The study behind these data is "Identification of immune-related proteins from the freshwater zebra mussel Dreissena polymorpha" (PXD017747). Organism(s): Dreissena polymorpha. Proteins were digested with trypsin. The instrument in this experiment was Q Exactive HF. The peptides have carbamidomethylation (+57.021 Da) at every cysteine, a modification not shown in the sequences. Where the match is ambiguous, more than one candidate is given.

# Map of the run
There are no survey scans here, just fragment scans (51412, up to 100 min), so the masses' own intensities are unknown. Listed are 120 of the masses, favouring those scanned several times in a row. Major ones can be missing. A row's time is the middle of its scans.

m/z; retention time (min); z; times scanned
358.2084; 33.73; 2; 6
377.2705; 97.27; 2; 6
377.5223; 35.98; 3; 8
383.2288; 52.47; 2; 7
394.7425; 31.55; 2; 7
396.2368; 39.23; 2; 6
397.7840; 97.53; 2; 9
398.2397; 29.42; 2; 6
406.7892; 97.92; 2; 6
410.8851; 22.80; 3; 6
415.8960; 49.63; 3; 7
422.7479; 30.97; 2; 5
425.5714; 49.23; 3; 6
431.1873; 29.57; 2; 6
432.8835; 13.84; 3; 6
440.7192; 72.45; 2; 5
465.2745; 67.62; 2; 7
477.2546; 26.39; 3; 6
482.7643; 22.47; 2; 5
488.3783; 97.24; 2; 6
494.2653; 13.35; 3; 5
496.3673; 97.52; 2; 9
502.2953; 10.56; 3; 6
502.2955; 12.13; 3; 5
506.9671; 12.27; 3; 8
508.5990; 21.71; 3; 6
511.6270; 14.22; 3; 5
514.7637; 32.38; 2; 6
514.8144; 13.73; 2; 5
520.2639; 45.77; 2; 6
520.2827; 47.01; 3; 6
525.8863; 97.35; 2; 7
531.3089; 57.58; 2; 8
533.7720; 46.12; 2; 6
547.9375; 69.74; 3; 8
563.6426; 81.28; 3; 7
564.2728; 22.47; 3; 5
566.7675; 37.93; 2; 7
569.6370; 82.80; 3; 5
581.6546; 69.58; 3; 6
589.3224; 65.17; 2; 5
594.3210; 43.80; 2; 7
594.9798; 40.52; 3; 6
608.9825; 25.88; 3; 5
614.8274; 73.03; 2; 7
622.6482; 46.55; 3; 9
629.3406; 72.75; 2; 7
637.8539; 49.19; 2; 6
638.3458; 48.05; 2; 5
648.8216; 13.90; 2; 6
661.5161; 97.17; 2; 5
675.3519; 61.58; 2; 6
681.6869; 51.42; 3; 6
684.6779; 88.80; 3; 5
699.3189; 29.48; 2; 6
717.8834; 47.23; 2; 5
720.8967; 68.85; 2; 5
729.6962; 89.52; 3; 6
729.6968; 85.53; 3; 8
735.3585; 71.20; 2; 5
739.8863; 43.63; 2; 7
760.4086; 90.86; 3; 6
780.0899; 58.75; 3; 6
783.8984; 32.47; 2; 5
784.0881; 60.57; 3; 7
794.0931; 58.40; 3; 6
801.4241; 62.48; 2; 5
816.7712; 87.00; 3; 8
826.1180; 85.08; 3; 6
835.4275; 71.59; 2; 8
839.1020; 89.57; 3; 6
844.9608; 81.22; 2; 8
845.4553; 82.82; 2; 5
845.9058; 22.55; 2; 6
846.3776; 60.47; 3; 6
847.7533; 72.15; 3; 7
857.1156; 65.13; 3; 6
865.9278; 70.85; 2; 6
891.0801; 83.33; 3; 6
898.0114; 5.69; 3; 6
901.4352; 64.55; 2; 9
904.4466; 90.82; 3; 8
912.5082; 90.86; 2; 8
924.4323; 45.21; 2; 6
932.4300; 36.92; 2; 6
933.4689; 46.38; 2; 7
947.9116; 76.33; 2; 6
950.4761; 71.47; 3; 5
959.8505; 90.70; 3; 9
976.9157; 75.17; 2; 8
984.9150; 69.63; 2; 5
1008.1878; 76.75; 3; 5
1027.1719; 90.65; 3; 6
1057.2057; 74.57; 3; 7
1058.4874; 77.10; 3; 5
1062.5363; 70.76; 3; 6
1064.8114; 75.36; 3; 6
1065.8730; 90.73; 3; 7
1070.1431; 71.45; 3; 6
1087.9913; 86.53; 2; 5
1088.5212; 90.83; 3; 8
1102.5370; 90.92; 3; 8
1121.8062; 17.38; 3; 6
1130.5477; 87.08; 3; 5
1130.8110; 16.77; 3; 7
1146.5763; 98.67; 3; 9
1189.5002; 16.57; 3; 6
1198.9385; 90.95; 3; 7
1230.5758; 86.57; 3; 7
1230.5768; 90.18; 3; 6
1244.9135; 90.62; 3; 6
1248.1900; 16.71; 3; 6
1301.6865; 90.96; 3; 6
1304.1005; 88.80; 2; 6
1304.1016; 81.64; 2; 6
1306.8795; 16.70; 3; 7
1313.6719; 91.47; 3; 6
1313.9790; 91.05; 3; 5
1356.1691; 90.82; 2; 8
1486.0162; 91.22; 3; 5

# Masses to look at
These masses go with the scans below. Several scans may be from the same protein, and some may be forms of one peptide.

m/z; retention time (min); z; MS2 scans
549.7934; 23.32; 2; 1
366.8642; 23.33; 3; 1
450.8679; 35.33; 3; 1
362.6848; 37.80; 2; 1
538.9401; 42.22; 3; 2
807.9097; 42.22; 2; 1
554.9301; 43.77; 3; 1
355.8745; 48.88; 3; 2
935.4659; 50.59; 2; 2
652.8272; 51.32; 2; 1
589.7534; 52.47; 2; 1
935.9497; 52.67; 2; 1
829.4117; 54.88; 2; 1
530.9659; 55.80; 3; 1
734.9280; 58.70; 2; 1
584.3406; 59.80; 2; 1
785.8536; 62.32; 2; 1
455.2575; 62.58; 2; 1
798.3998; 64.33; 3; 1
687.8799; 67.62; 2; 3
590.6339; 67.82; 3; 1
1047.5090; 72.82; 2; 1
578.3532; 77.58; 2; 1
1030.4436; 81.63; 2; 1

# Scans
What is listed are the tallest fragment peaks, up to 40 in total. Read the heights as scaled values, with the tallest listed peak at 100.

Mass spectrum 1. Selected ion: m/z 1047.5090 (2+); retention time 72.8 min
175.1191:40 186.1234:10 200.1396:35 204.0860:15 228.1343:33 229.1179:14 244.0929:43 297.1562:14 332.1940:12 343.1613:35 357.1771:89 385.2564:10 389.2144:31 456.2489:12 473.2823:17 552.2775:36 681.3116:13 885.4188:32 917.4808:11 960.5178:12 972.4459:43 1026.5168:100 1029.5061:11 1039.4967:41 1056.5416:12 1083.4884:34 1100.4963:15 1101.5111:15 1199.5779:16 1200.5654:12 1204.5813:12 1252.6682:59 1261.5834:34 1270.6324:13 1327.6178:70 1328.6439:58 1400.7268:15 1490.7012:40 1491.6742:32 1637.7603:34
Identified fragments: internal-QV-CO 200.1396, internal-QV 228.1343, b(2) 229.1179, internal-DQ 244.0929, y(3) 332.1940, internal-DQV 343.1613, b(3) 357.1771, y(4) 389.2144, b(4) 456.2489, y(5) 552.2775, y(6) 681.3116, y(8) 885.4188, y(9) 972.4459, y(10)-NH3 1083.4884, y(10) 1100.4963, y(11) 1199.5779, y(13) 1327.6178, y(14) 1490.7012, y(15) 1637.7603
Best match: IDQVFYGAVQSGFEYGGQK selected as M+1
Probability correct: 99%
Other possibilities: none in contention

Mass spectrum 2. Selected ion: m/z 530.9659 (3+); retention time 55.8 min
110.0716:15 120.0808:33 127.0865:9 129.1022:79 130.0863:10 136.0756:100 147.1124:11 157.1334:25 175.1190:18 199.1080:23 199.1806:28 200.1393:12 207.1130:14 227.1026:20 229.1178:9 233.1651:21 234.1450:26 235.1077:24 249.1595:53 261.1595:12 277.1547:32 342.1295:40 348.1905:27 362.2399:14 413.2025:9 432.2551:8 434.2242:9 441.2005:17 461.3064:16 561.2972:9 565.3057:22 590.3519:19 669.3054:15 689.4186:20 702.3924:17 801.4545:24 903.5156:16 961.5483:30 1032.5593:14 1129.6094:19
Identified fragments: y(1)-H2O 129.1022, y(1)-NH3 130.0863, imm. Y 136.0756, y(1) 147.1124, internal-PE-CO 199.1080, internal-YA-CO 207.1130, internal-PE 227.1026, internal-VE 229.1178, y(2) 234.1450, internal-YA 235.1077, a(2) 249.1595, b(2) 277.1547, internal-PED 342.1295, b(3) 348.1905, y(3) 362.2399, internal-PEDV 441.2005, y(4) 461.3064, y(10)(2+) 565.3057, y(5) 590.3519, internal-PEDVVE 669.3054, y(6) 689.4186, y(8) 903.5156, y(9) 1032.5593, y(10) 1129.6094
Best match: IYALPEDVVEVKSK selected as M+1
Probability correct: 99%
Other possibilities: none in contention

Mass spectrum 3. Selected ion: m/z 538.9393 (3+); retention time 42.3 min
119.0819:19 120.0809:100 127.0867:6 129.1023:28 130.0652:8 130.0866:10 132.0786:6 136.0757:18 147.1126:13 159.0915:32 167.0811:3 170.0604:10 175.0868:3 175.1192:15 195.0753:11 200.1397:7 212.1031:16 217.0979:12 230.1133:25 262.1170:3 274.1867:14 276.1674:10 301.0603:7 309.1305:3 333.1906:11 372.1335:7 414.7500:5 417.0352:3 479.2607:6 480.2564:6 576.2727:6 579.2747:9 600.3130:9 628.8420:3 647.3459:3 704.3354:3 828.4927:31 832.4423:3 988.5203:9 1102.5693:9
Identified fragments: imm. W 159.0915, y(1) 175.1192, b(2)-H2O 212.1031, b(2) 230.1133, y(2) 274.1867, internal-PNC 372.1335, y(7)(2+) 414.7500, y(10)(2+) 600.3130, y(7) 828.4927, y(8) 988.5203, y(9) 1102.5693
Best match: TQWPNCPSIKEVR
Probability correct: 99%
Other possibilities: none in contention

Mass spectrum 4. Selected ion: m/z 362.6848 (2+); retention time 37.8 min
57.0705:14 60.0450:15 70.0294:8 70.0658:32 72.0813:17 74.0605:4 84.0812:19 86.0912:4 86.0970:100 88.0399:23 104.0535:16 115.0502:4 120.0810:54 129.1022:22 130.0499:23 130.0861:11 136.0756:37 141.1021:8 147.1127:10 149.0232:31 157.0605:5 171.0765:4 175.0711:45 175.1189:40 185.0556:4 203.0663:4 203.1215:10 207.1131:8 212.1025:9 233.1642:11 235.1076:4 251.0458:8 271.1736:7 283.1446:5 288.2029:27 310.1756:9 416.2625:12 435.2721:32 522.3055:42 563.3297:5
Identified fragments: none
Best match: unknown

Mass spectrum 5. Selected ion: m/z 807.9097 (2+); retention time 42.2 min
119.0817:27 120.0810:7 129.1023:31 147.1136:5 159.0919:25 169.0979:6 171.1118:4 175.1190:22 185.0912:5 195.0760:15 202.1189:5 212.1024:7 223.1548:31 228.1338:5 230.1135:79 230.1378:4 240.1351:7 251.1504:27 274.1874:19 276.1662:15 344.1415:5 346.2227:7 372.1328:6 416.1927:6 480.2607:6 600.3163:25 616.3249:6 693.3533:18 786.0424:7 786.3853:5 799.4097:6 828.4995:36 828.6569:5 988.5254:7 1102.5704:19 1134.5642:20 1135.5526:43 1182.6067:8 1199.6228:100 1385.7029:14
Same neutral mass as scan 3, in a different charge state and at about the same time. Shared peaks include that scan's b(2), y(1), y(2), y(7), y(8), y(9) and y(10)(2+).
Identified fragments: imm. W 159.0919, y(1) 175.1190, internal-PS 185.0912, a(2) 202.1189, b(2)-H2O 212.1024, b(2) 230.1135, y(2) 274.1874, internal-PNC 372.1328, b(3) 416.1927, y(10)(2+) 600.3163, y(11)(2+) 693.3533, y(7) 828.4995, y(8) 988.5254, y(9) 1102.5704, y(10) 1199.6228, y(11) 1385.7029
Best match: TQWPNCPSIKEVR
Probability correct: 99%
Other possibilities: none in contention

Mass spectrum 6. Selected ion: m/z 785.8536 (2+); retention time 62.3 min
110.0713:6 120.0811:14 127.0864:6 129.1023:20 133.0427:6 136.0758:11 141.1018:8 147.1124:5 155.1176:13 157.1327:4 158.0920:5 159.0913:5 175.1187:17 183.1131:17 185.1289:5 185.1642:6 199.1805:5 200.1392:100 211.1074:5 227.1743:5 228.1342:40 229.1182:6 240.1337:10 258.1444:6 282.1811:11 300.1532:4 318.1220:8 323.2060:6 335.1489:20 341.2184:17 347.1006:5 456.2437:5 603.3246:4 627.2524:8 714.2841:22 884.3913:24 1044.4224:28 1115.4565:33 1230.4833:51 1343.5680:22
Identified fragments: imm. C(cam) 133.0427, imm. Y 136.0758, y(1)-NH3 158.0920, y(1) 175.1187, internal-LL-CO 199.1805, a(2) 200.1392, b(2)-NH3 211.1074, internal-LL 227.1743, b(2) 228.1342, internal-LD 229.1182, internal-VAS-H2O 240.1337, internal-VAS 258.1444, internal-LDA 300.1532, y(2)-NH3 318.1220, b(3)-H2O 323.2060, y(2) 335.1489, b(3) 341.2184, internal-DAC 347.1006, b(4) 456.2437, y(4) 627.2524, y(5) 714.2841, y(7) 884.3913, y(8) 1044.4224, y(9) 1115.4565, y(10) 1230.4833, y(11) 1343.5680
Best match: NLLDACVASYECR
Probability correct: 99%
Other possibilities: none in contention

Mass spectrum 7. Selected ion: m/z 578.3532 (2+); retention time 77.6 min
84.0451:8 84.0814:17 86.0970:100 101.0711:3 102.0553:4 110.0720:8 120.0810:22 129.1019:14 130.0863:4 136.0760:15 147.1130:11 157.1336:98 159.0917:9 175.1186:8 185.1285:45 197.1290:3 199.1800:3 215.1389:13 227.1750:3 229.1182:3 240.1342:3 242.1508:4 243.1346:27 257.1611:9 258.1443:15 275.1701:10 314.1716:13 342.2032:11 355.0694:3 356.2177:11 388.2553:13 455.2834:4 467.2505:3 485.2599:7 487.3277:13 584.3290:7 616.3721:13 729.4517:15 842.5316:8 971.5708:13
Identified fragments: imm. E-H2O 84.0451, imm. K-NH3 84.0814, imm. L/I 86.0970, imm. Q 101.0711, imm. E 102.0553, y(1)-H2O 129.1019, y(1)-NH3 130.0863, y(1) 147.1130, a(2) 157.1336, b(2) 185.1285, internal-LL-CO 199.1800, internal-IE-CO 215.1389, internal-LL 227.1750, internal-EV 229.1182, internal-LQ 242.1508, internal-IE 243.1346, y(2)-H2O 257.1611, y(2)-NH3 258.1443, y(2) 275.1701, b(3) 314.1716, internal-LEV 342.2032, y(6)-H2O(2+) 356.2177, y(3) 388.2553, internal-LLEV 455.2834, internal-ELLE 485.2599, y(4) 487.3277, y(5) 616.3721, y(6) 729.4517, y(7) 842.5316, y(8) 971.5708
Best match: AIELLEVLQK
Probability correct: 99%
Other possibilities: none in contention

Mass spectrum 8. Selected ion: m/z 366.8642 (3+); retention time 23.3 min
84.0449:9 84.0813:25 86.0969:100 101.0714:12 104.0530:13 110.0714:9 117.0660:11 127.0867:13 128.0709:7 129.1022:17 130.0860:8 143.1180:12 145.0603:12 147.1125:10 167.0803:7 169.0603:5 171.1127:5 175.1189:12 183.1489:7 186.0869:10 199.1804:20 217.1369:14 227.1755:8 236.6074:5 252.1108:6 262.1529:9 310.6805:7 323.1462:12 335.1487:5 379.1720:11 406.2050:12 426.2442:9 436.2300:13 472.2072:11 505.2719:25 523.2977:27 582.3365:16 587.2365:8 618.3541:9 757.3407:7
Identified fragments: imm. Q-NH3 84.0449, imm. K-NH3 84.0813, imm. L/I 86.0969, imm. Q 101.0714, imm. M 104.0530, imm. H 110.0714, a(2) 117.0660, y(1)-H2O 129.1022, y(1)-NH3 130.0860, b(2) 145.0603, y(1) 147.1125, internal-GGH 252.1108, internal-GGHA 323.1462, y(6) 582.3365
Best match: SGQMLGGHAIK
Probability correct: 90%
Other possibilities: none in contention

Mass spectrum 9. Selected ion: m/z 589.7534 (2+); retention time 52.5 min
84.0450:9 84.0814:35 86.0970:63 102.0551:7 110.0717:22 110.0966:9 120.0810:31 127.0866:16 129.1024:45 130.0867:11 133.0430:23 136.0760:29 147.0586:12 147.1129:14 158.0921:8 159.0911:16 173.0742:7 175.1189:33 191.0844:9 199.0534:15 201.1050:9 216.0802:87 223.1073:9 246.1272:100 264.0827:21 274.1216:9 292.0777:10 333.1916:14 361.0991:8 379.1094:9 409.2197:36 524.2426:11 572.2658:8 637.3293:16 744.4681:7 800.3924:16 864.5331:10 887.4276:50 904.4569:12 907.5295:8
Identified fragments: imm. L/I 86.0970, a(1) 133.0430, imm. Y 136.0760, y(1)-NH3 158.0921, y(1) 175.1189, a(2) 264.0827, b(2) 292.0777, b(3)-H2O 361.0991, b(3) 379.1094, y(3) 409.2197, y(4) 524.2426, y(5) 637.3293, y(6) 800.3924, y(7) 887.4276
Best match: CMSYLDYAR
Probability correct: 99%
Other possibilities: none in contention

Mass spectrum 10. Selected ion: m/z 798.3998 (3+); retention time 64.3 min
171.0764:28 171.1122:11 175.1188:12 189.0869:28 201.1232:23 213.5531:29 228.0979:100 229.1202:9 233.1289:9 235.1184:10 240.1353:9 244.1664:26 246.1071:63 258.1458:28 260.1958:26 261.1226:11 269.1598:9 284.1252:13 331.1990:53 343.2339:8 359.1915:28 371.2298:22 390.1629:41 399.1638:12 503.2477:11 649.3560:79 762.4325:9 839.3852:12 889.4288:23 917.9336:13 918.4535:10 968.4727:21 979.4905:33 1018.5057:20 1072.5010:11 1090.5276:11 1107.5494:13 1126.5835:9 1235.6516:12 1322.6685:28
Identified fragments: b(2)-H2O 171.0764, internal-GI 171.1122, b(2) 189.0869, internal-VT 201.1232, b(3)-H2O 228.0979, internal-PY-CO 233.1289, internal-SGI-H2O 240.1353, b(3) 246.1071, internal-SGI 258.1458, y(2) 260.1958, internal-PY 261.1226, a(4) 331.1990, b(4) 359.1915, y(3)-H2O 371.2298, internal-PYE 390.1629, internal-PWD 399.1638, internal-LPYE 503.2477, y(5) 649.3560, y(6) 762.4325, y(15)(2+) 889.4288, y(16)(2+) 917.9336, y(17)(2+) 968.4727, y(8) 979.4905, y(9)-NH3 1090.5276, y(9) 1107.5494, y(10) 1235.6516, y(11) 1322.6685
Best match: TSGIVTGGPWDSKQGCLPYEIK
Probability correct: 99%
Other possibilities: none in contention

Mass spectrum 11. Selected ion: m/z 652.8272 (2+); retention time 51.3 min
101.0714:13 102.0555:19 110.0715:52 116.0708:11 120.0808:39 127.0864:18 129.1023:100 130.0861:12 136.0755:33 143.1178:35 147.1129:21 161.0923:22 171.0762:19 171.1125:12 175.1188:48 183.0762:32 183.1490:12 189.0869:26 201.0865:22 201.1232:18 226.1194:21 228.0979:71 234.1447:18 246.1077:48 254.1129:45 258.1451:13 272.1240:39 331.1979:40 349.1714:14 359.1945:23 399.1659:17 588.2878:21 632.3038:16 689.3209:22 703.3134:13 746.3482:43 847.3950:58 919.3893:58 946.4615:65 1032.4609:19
Against scan 10, the neutral mass is about 1088.54 Da lighter. The peaks in common include scan 10's b(2), b(3) and b(4). Moved by the same mass: scan 10's y(10) to 147.1129 (y(1) here).
Identified fragments: y(1)-H2O 129.1023, y(1)-NH3 130.0861, y(1) 147.1129, a(2) 161.0923, b(2)-H2O 171.0762, b(2) 189.0869, b(3)-H2O 228.0979, y(2) 234.1447, b(3) 246.1077, internal-SGI 258.1451, a(4) 331.1979, y(3) 349.1714, b(4) 359.1945, internal-PWD 399.1659, y(5) 632.3038, y(6) 689.3209, y(7) 746.3482, y(8) 847.3950, y(9) 946.4615
Best match: TSGIVTGGPWDSK
Probability correct: 99%
Other possibilities: none in contention

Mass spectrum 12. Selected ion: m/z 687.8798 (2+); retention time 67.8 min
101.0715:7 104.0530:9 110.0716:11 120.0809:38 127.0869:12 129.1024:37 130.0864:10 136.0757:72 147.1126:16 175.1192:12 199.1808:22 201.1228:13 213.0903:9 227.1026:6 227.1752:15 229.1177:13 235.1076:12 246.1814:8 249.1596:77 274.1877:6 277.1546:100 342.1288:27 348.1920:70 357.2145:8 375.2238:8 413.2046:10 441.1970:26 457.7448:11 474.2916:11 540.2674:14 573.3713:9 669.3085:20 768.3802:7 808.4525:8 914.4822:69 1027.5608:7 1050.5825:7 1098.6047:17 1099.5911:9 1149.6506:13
Identified fragments: y(1)-H2O 129.1024, y(1)-NH3 130.0864, imm. Y 136.0757, y(1) 147.1126, internal-VE-CO 201.1228, internal-PE 227.1026, internal-VE 229.1177, internal-YA 235.1076, y(2) 246.1814, a(2) 249.1596, b(2) 277.1546, internal-PED 342.1288, b(3) 348.1920, y(3)-H2O 357.2145, y(3) 375.2238, internal-PEDV 441.1970, y(8)(2+) 457.7448, y(4) 474.2916, internal-PEDVV 540.2674, internal-PEDVVE 669.3085, y(8) 914.4822, y(9) 1027.5608, y(10) 1098.6047
Best match: IYALPEDVVEVK
Probability correct: 99%
Other possibilities: none in contention

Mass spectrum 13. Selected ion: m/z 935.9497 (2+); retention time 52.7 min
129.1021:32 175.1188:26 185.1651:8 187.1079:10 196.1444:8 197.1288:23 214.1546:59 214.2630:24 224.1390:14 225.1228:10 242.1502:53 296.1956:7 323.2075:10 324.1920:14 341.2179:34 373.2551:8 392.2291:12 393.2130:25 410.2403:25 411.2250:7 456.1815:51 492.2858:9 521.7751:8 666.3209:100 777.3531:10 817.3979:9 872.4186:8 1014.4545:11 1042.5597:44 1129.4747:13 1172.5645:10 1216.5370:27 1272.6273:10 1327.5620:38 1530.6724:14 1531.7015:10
Identified fragments: internal-VS 187.1079, a(2) 214.1546, b(2)-H2O 224.1390, b(2)-NH3 225.1228, b(2) 242.1502, b(3)-H2O 323.2075, b(3)-NH3 324.1920, b(3) 341.2179, b(4)-H2O 410.2403, b(4)-NH3 411.2250, y(4) 456.1815, y(6) 666.3209, y(7)-NH3 777.3531, y(9) 1014.4545, y(10) 1129.4747, y(11) 1216.5370, y(12)-NH3 1327.5620, y(14) 1530.6724
Best match: QLVSVQSN(+0.98)GYQPLHGDQ
Probability correct: 90%
Other possibilities: none in contention

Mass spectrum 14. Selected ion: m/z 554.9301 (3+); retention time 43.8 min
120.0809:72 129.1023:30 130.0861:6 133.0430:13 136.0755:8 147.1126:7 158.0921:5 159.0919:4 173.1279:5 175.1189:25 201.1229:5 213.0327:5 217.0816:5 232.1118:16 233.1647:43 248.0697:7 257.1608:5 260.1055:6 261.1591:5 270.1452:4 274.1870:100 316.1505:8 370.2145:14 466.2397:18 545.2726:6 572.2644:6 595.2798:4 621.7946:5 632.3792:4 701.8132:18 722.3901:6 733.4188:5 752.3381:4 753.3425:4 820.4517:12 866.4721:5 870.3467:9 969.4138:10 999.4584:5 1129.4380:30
Identified fragments: imm. F 120.0809, imm. C(cam) 133.0430, y(1)-NH3 158.0921, y(1) 175.1189, internal-CV-CO 232.1118, a(2) 233.1647, y(2)-NH3 257.1608, internal-CV 260.1055, b(2) 261.1591, y(2) 274.1870, y(6)(2+) 370.2145, internal-PRPD 466.2397, y(9)(2+) 572.2644, y(10)(2+) 621.7946, y(11)(2+) 701.8132, y(6)-NH3 722.3901
Best match: FICVCDEPRPDVR
Probability correct: 99%
Other possibilities: none in contention

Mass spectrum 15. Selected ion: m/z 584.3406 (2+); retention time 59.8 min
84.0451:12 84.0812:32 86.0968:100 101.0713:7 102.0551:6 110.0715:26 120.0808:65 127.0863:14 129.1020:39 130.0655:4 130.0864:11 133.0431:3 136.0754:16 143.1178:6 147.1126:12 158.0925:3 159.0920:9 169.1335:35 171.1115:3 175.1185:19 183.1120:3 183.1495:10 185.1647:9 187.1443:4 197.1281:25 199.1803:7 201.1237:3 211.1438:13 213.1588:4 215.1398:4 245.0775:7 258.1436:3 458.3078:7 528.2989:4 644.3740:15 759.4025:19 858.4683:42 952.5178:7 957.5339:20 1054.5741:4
Identified fragments: imm. L/I 86.0968, y(1)-NH3 158.0925, y(1) 175.1185, a(2) 183.1495, b(2) 211.1438, y(4) 458.3078, y(6) 644.3740, y(7) 759.4025, y(8) 858.4683, y(9) 957.5339
Best match: IPVVDADIVAR
Probability correct: 99%
Other possibilities: none in contention

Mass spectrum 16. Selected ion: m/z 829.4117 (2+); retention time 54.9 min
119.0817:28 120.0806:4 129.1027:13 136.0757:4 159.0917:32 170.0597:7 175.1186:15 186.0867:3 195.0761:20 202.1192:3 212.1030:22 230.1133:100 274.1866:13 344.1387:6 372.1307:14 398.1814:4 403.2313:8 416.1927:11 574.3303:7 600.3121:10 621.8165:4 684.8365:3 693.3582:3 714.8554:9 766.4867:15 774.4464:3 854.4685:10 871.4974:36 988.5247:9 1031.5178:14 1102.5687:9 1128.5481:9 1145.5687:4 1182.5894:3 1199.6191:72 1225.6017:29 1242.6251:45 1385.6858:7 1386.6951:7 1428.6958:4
Compared with scan 5, the neutral mass is about 43.00 Da heavier. Shared peaks include that scan's b(2), b(3), y(1) and y(2). Moved by the same mass, divided by the ion's charge: scan 5's y(7) to 871.4974, y(9) to 1145.5687, y(10) to 1242.6251, y(10)(2+) to 621.8165, y(11) to 1428.6958.
Identified fragments: imm. W 159.0917, y(1) 175.1186, a(2) 202.1192, b(2)-H2O 212.1030, b(2) 230.1133, y(2) 274.1866, internal-PNC 372.1307, b(3)-H2O 398.1814, y(3) 403.2313, b(3) 416.1927, y(4) 574.3303, y(10)(2+) 621.8165, y(11)(2+) 714.8554, y(6) 774.4464, y(7)-NH3 854.4685, y(7) 871.4974, y(9)-NH3 1128.5481, y(9) 1145.5687, y(10)-NH3 1225.6017, y(10) 1242.6251, y(11) 1428.6958
Best match: TQWPNCPSIK(+43.01)EVR
Probability correct: 90%
Other possibilities: none in contention

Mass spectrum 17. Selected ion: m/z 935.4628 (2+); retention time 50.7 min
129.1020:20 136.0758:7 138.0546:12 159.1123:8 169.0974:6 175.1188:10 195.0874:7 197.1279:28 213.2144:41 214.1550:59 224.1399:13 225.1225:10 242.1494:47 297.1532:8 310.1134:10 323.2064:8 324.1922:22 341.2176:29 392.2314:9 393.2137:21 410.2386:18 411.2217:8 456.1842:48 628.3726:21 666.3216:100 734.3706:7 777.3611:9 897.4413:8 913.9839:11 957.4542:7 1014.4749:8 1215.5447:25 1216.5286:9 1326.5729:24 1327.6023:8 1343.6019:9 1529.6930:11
Against scan 13, this peptide measures about 0.97 Da lighter. Recurring here: that scan's b(2), b(3), y(4), y(6) and y(9). Moved by the same mass: scan 13's y(11) to 1215.5447, y(14) to 1529.6930.
Identified fragments: imm. Y 136.0758, internal-HG 195.0874, a(2) 214.1550, b(2)-H2O 224.1399, b(2)-NH3 225.1225, b(2) 242.1494, internal-HGD 310.1134, b(3)-H2O 323.2064, b(3)-NH3 324.1922, b(3) 341.2176, b(4)-H2O 410.2386, b(4)-NH3 411.2217, y(4) 456.1842, y(6) 666.3216, y(7)-NH3 777.3611, y(8) 957.4542, y(9) 1014.4749, y(11) 1215.5447, y(12)-NH3 1326.5729, y(12) 1343.6019, y(14) 1529.6930
Best match: QLVSVQSNGYQPLHGDQ
Probability correct: 99%
Other possibilities: none in contention

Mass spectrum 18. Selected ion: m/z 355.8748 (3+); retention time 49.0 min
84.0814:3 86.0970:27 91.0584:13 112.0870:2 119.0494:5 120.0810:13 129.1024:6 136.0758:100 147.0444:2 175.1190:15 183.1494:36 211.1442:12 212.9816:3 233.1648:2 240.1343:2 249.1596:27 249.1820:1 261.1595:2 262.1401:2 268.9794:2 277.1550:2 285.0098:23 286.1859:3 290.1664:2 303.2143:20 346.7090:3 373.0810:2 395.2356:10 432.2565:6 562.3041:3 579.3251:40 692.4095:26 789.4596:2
Identified fragments: imm. K-NH3 84.0814, imm. L/I 86.0970, imm. R-NH3 112.0870, imm. F 120.0810, imm. Y 136.0758, y(1) 175.1190, internal-LP-CO 183.1494, internal-LP 211.1442, internal-LF-CO 233.1648, a(2) 249.1596, internal-LF 261.1595, b(2) 277.1550, y(2)-NH3 286.1859, y(4)(2+) 290.1664, y(2) 303.2143, y(5)(2+) 346.7090, y(6)(2+) 395.2356, y(3) 432.2565, y(4)-NH3 562.3041, y(4) 579.3251, y(5) 692.4095, y(6) 789.4596
Best match: YLPLFEKR
Probability correct: 99%
Other possibilities: none in contention

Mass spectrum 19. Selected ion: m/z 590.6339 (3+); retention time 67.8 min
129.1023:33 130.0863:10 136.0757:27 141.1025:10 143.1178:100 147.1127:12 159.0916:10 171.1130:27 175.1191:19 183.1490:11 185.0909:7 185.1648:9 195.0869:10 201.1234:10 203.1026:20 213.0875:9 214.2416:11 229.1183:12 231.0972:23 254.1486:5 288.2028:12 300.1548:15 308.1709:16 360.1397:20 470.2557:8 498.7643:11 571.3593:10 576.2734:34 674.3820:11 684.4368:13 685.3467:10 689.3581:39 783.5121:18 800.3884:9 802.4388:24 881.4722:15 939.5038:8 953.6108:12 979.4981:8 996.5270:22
Identified fragments: y(1)-H2O 129.1023, y(1)-NH3 130.0863, a(2) 143.1178, y(1) 147.1127, b(2) 171.1130, internal-GH 195.0869, internal-TE-CO 203.1026, internal-TE-H2O 213.0875, internal-TE 231.0972, b(3)-H2O 254.1486, internal-IGH 308.1709, internal-TEE 360.1397, y(9)(2+) 470.2557, y(10)(2+) 498.7643, y(6) 576.2734, y(13)(2+) 685.3467, y(7) 689.3581, y(15)(2+) 800.3884, y(8) 802.4388, y(9) 939.5038, y(10)-NH3 979.4981, y(10) 996.5270
Best match: GITEEMIGHIIGNNGSK
Probability correct: 99%
Other possibilities: none in contention

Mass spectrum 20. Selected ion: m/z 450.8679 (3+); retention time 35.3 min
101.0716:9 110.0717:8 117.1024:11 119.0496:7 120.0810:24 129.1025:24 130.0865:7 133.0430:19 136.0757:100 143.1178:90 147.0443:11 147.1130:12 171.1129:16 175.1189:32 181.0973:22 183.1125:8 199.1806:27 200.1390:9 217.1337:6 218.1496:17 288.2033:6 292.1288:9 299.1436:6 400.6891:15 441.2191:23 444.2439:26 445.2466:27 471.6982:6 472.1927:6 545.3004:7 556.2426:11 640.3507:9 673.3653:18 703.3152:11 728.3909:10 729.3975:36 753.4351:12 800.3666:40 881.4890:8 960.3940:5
Identified fragments: imm. Q 101.0716, imm. H 110.0717, imm. F 120.0810, imm. C(cam) 133.0430, imm. Y 136.0757, y(1) 175.1189, b(2) 292.1288, y(6)(2+) 400.6891, y(3) 441.2191, y(7)-H2O(2+) 471.6982, y(7)-NH3(2+) 472.1927, y(4) 556.2426, y(5) 703.3152, y(6) 800.3666, y(7) 960.3940
Best match: YQVCPFDHER
Probability correct: 99%
Other possibilities: none in contention

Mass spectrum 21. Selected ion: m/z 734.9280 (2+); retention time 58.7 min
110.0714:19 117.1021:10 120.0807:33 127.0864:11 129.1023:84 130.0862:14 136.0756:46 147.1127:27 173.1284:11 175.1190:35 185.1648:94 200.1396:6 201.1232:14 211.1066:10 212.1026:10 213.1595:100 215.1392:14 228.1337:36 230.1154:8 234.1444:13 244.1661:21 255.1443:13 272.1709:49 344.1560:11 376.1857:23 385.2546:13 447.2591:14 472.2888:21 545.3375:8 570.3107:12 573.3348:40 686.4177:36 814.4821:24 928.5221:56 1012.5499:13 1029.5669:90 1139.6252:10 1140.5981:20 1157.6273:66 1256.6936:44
Identified fragments: internal-SL-CO 173.1284, y(1) 175.1190, a(2) 185.1648, internal-VQ-CO 200.1396, internal-SL 201.1232, internal-QT-H2O 212.1026, b(2) 213.1595, internal-LT 215.1392, internal-VQ 228.1337, internal-QT 230.1154, y(2)-NH3 255.1443, y(2) 272.1709, internal-QTN 344.1560, y(3) 385.2546, y(4) 472.2888, y(10)-H2O(2+) 570.3107, y(5) 573.3348, y(6) 686.4177, y(7) 814.4821, y(8) 928.5221, y(9)-NH3 1012.5499, y(9) 1029.5669, y(10)-H2O 1139.6252, y(10)-NH3 1140.5981, y(10) 1157.6273, y(11) 1256.6936
Best match: LVVQTNQLTSLPR
Probability correct: 99%
Other possibilities: none in contention

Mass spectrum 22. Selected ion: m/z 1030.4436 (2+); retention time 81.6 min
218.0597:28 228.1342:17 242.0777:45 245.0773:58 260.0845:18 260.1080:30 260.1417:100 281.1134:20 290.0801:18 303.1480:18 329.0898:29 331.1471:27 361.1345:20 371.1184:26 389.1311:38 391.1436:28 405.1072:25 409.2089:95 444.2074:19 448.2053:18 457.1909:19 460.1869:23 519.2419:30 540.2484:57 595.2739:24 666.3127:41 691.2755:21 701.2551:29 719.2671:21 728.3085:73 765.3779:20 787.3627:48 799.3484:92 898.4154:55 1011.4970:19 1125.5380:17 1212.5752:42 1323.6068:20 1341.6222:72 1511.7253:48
Identified fragments: internal-CG 218.0597, internal-NI 228.1342, b(3)-H2O 242.0777, internal-DE 245.0773, b(3) 260.0845, internal-AGM 260.1080, internal-MK 260.1417, y(2) 281.1134, internal-EC 290.0801, a(4) 361.1345, b(4)-H2O 371.1184, b(4) 389.1311, internal-AGMM 391.1436, internal-DEC 405.1072, y(3) 409.2089, internal-IESN 444.2074, internal-GMMK 448.2053, internal-ECGI 460.1869, y(4) 540.2484, a(7) 691.2755, b(7)-H2O 701.2551, b(7) 719.2671, y(6) 728.3085, y(7) 799.3484, y(8) 898.4154, y(9) 1011.4970, y(10) 1125.5380, y(11) 1212.5752, y(12)-H2O 1323.6068, y(12) 1341.6222, y(14) 1511.7253
Best match: GSDECGIESNIVAGMMKFD
Probability correct: 99%
Other possibilities: none in contention

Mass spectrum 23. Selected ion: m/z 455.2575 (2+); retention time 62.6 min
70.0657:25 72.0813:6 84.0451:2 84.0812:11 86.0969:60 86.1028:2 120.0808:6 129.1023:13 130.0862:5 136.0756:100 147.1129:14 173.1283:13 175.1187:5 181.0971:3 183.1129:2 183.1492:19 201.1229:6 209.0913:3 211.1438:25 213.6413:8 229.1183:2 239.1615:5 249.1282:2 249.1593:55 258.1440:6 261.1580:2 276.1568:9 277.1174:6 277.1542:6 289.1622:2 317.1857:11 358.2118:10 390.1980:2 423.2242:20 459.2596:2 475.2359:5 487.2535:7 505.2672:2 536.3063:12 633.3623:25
Compared with scan 18, the neutral mass is about 156.10 Da lighter. The peaks in common include that scan's b(2). Shifted by that mass: scan 18's y(2) to 147.1129 (y(1) here), y(3) to 276.1568 (y(2) here), y(4) to 423.2242 (y(3) here), y(5) to 536.3063 (y(4) here), y(6) to 633.3623 (y(5) here).
Identified fragments: imm. P 70.0657, imm. E-H2O 84.0451, imm. K-NH3 84.0812, imm. L/I 86.0969, imm. F 120.0808, y(1)-H2O 129.1023, y(1)-NH3 130.0862, imm. Y 136.0756, y(1) 147.1129, internal-LP-CO 183.1492, internal-LP 211.1438, a(2) 249.1593, y(2)-H2O 258.1440, internal-LF 261.1580, y(2) 276.1568, internal-FE 277.1174, b(2) 277.1542, y(5)(2+) 317.1857, internal-PLF 358.2118, y(3) 423.2242, internal-PLFE 487.2535, y(4) 536.3063, y(5) 633.3623
Best match: YLPLFEK
Probability correct: 95%
Other possibilities: none in contention

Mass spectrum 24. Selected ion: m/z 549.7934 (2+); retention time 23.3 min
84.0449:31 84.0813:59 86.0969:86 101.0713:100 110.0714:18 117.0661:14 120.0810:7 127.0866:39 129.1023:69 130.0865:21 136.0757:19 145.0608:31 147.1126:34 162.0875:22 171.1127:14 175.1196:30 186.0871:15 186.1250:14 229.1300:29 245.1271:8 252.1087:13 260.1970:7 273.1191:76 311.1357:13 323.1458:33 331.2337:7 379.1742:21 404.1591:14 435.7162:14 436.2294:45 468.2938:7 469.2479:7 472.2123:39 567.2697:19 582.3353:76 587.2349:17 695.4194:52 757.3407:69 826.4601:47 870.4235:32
Same neutral mass as scan 8, at another charge and at about the same time. Recurring here: that scan's b(2), y(1) and y(6).
Identified fragments: imm. Q-NH3 84.0449, imm. K-NH3 84.0813, imm. L/I 86.0969, imm. Q 101.0713, imm. H 110.0714, a(2) 117.0661, y(1)-H2O 129.1023, y(1)-NH3 130.0865, b(2) 145.0608, y(1) 147.1126, a(3) 245.1271, internal-GGH 252.1087, y(2) 260.1970, b(3) 273.1191, internal-GGHA 323.1458, y(3) 331.2337, b(4) 404.1591, y(4) 468.2938, y(9)-NH3(2+) 469.2479, y(6) 582.3353, y(7) 695.4194, y(8) 826.4601
Best match: SGQMLGGHAIK
Probability correct: 90%
Other possibilities: none in contention

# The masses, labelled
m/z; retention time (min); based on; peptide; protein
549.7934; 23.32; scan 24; SGQMLGGHAIK; Cathepsin B-like cysteine proteinase (A0A9D4SAV5)
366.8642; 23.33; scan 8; SGQMLGGHAIK; Cathepsin B-like cysteine proteinase (A0A9D4SAV5)
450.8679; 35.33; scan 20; YQVCPFDHER; Multifunctional fusion protein (A0A9D3Y1P5)
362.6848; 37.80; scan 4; not assigned; -
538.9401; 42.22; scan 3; TQWPNCPSIKEVR; Cathepsin B-like cysteine proteinase (A0A9D4SAV5)
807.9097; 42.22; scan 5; TQWPNCPSIKEVR; Cathepsin B-like cysteine proteinase (A0A9D4SAV5)
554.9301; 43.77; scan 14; FICVCDEPRPDVR; K Homology domain-containing protein (A0A9D4E5M6)
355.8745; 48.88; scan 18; YLPLFEKR; Nucleosome assembly protein 1-like 1 (A0A9D4RQ98)
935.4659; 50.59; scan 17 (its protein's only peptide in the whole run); QLVSVQSNGYQPLHGDQ; Uncharacterized protein (A0A9D4K644) (rests on one peptide)
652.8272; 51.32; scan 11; TSGIVTGGPWDSK; Cathepsin B-like cysteine proteinase (A0A9D4SAV5)
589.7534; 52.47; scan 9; CMSYLDYAR; Multifunctional fusion protein (A0A9D3Y1P5)
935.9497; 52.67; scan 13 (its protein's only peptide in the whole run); QLVSVQSN(+0.98)GYQPLHGDQ; Uncharacterized protein (A0A9D4K644) (rests on one peptide)
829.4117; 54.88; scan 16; TQWPNCPSIK(+43.01)EVR; Cathepsin B-like cysteine proteinase (A0A9D4SAV5)
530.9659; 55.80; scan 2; IYALPEDVVEVKSK selected as M+1; Calponin-homology (CH) domain-containing protein (A0A9D4RV60)
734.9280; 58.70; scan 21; LVVQTNQLTSLPR; Protein Sur-8 homolog (A0A9D4RSK7)
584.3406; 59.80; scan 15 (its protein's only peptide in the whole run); IPVVDADIVAR; Dephospho-CoA kinase (A0A9D4DAZ9) (rests on one peptide)
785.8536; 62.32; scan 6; NLLDACVASYECR; Multifunctional fusion protein (A0A9D3Y1P5)
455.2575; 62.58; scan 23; YLPLFEK; Nucleosome assembly protein 1-like 1 (A0A9D4RQ98)
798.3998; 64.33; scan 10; TSGIVTGGPWDSKQGCLPYEIK; Cathepsin B-like cysteine proteinase (A0A9D4SAV5)
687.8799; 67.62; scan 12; IYALPEDVVEVK; Calponin-homology (CH) domain-containing protein (A0A9D4RV60)
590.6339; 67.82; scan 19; GITEEMIGHIIGNNGSK; K Homology domain-containing protein (A0A9D4E5M6)
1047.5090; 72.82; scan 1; IDQVFYGAVQSGFEYGGQK selected as M+1; Multifunctional fusion protein (A0A9D3Y1P5)
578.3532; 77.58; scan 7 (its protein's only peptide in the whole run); AIELLEVLQK; Protein lin-7 homolog (A0A9D4N4V4) (rests on one peptide)
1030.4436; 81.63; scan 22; GSDECGIESNIVAGMMKFD; Cathepsin B-like cysteine proteinase (A0A9D4SAV5)

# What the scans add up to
- Scans 1, 6, 9 and 20: 4 peptides of Multifunctional fusion protein (DPMN_190685, A0A9D3Y1P5). These scans cover residues 51-63, 83-92, 333-351 and 403-411 of its 585 residues.
- Scans 2 and 12: 2 peptides of Calponin-homology (CH) domain-containing protein (DPMN_006173, A0A9D4RV60). These scans cover residues 18-31 of its 53 residues.
- Scans 3, 5, 8, 10, 11, 16, 22 and 24: 5 peptides of Cathepsin B-like cysteine proteinase (DPMN_021154, A0A9D4SAV5). These scans cover residues 93-105, 168-189, 274-284 and 318-336 of its 336 residues.
- Scans 14 and 19: 2 peptides of K Homology domain-containing protein (DPMN_174096, A0A9D4E5M6). These scans cover residues 169-185 and 399-411 of its 694 residues.
- Scans 18 and 23: 2 peptides of Nucleosome assembly protein 1-like 1 (DPMN_000797, A0A9D4RQ98). These scans cover residues 111-118 of its 409 residues.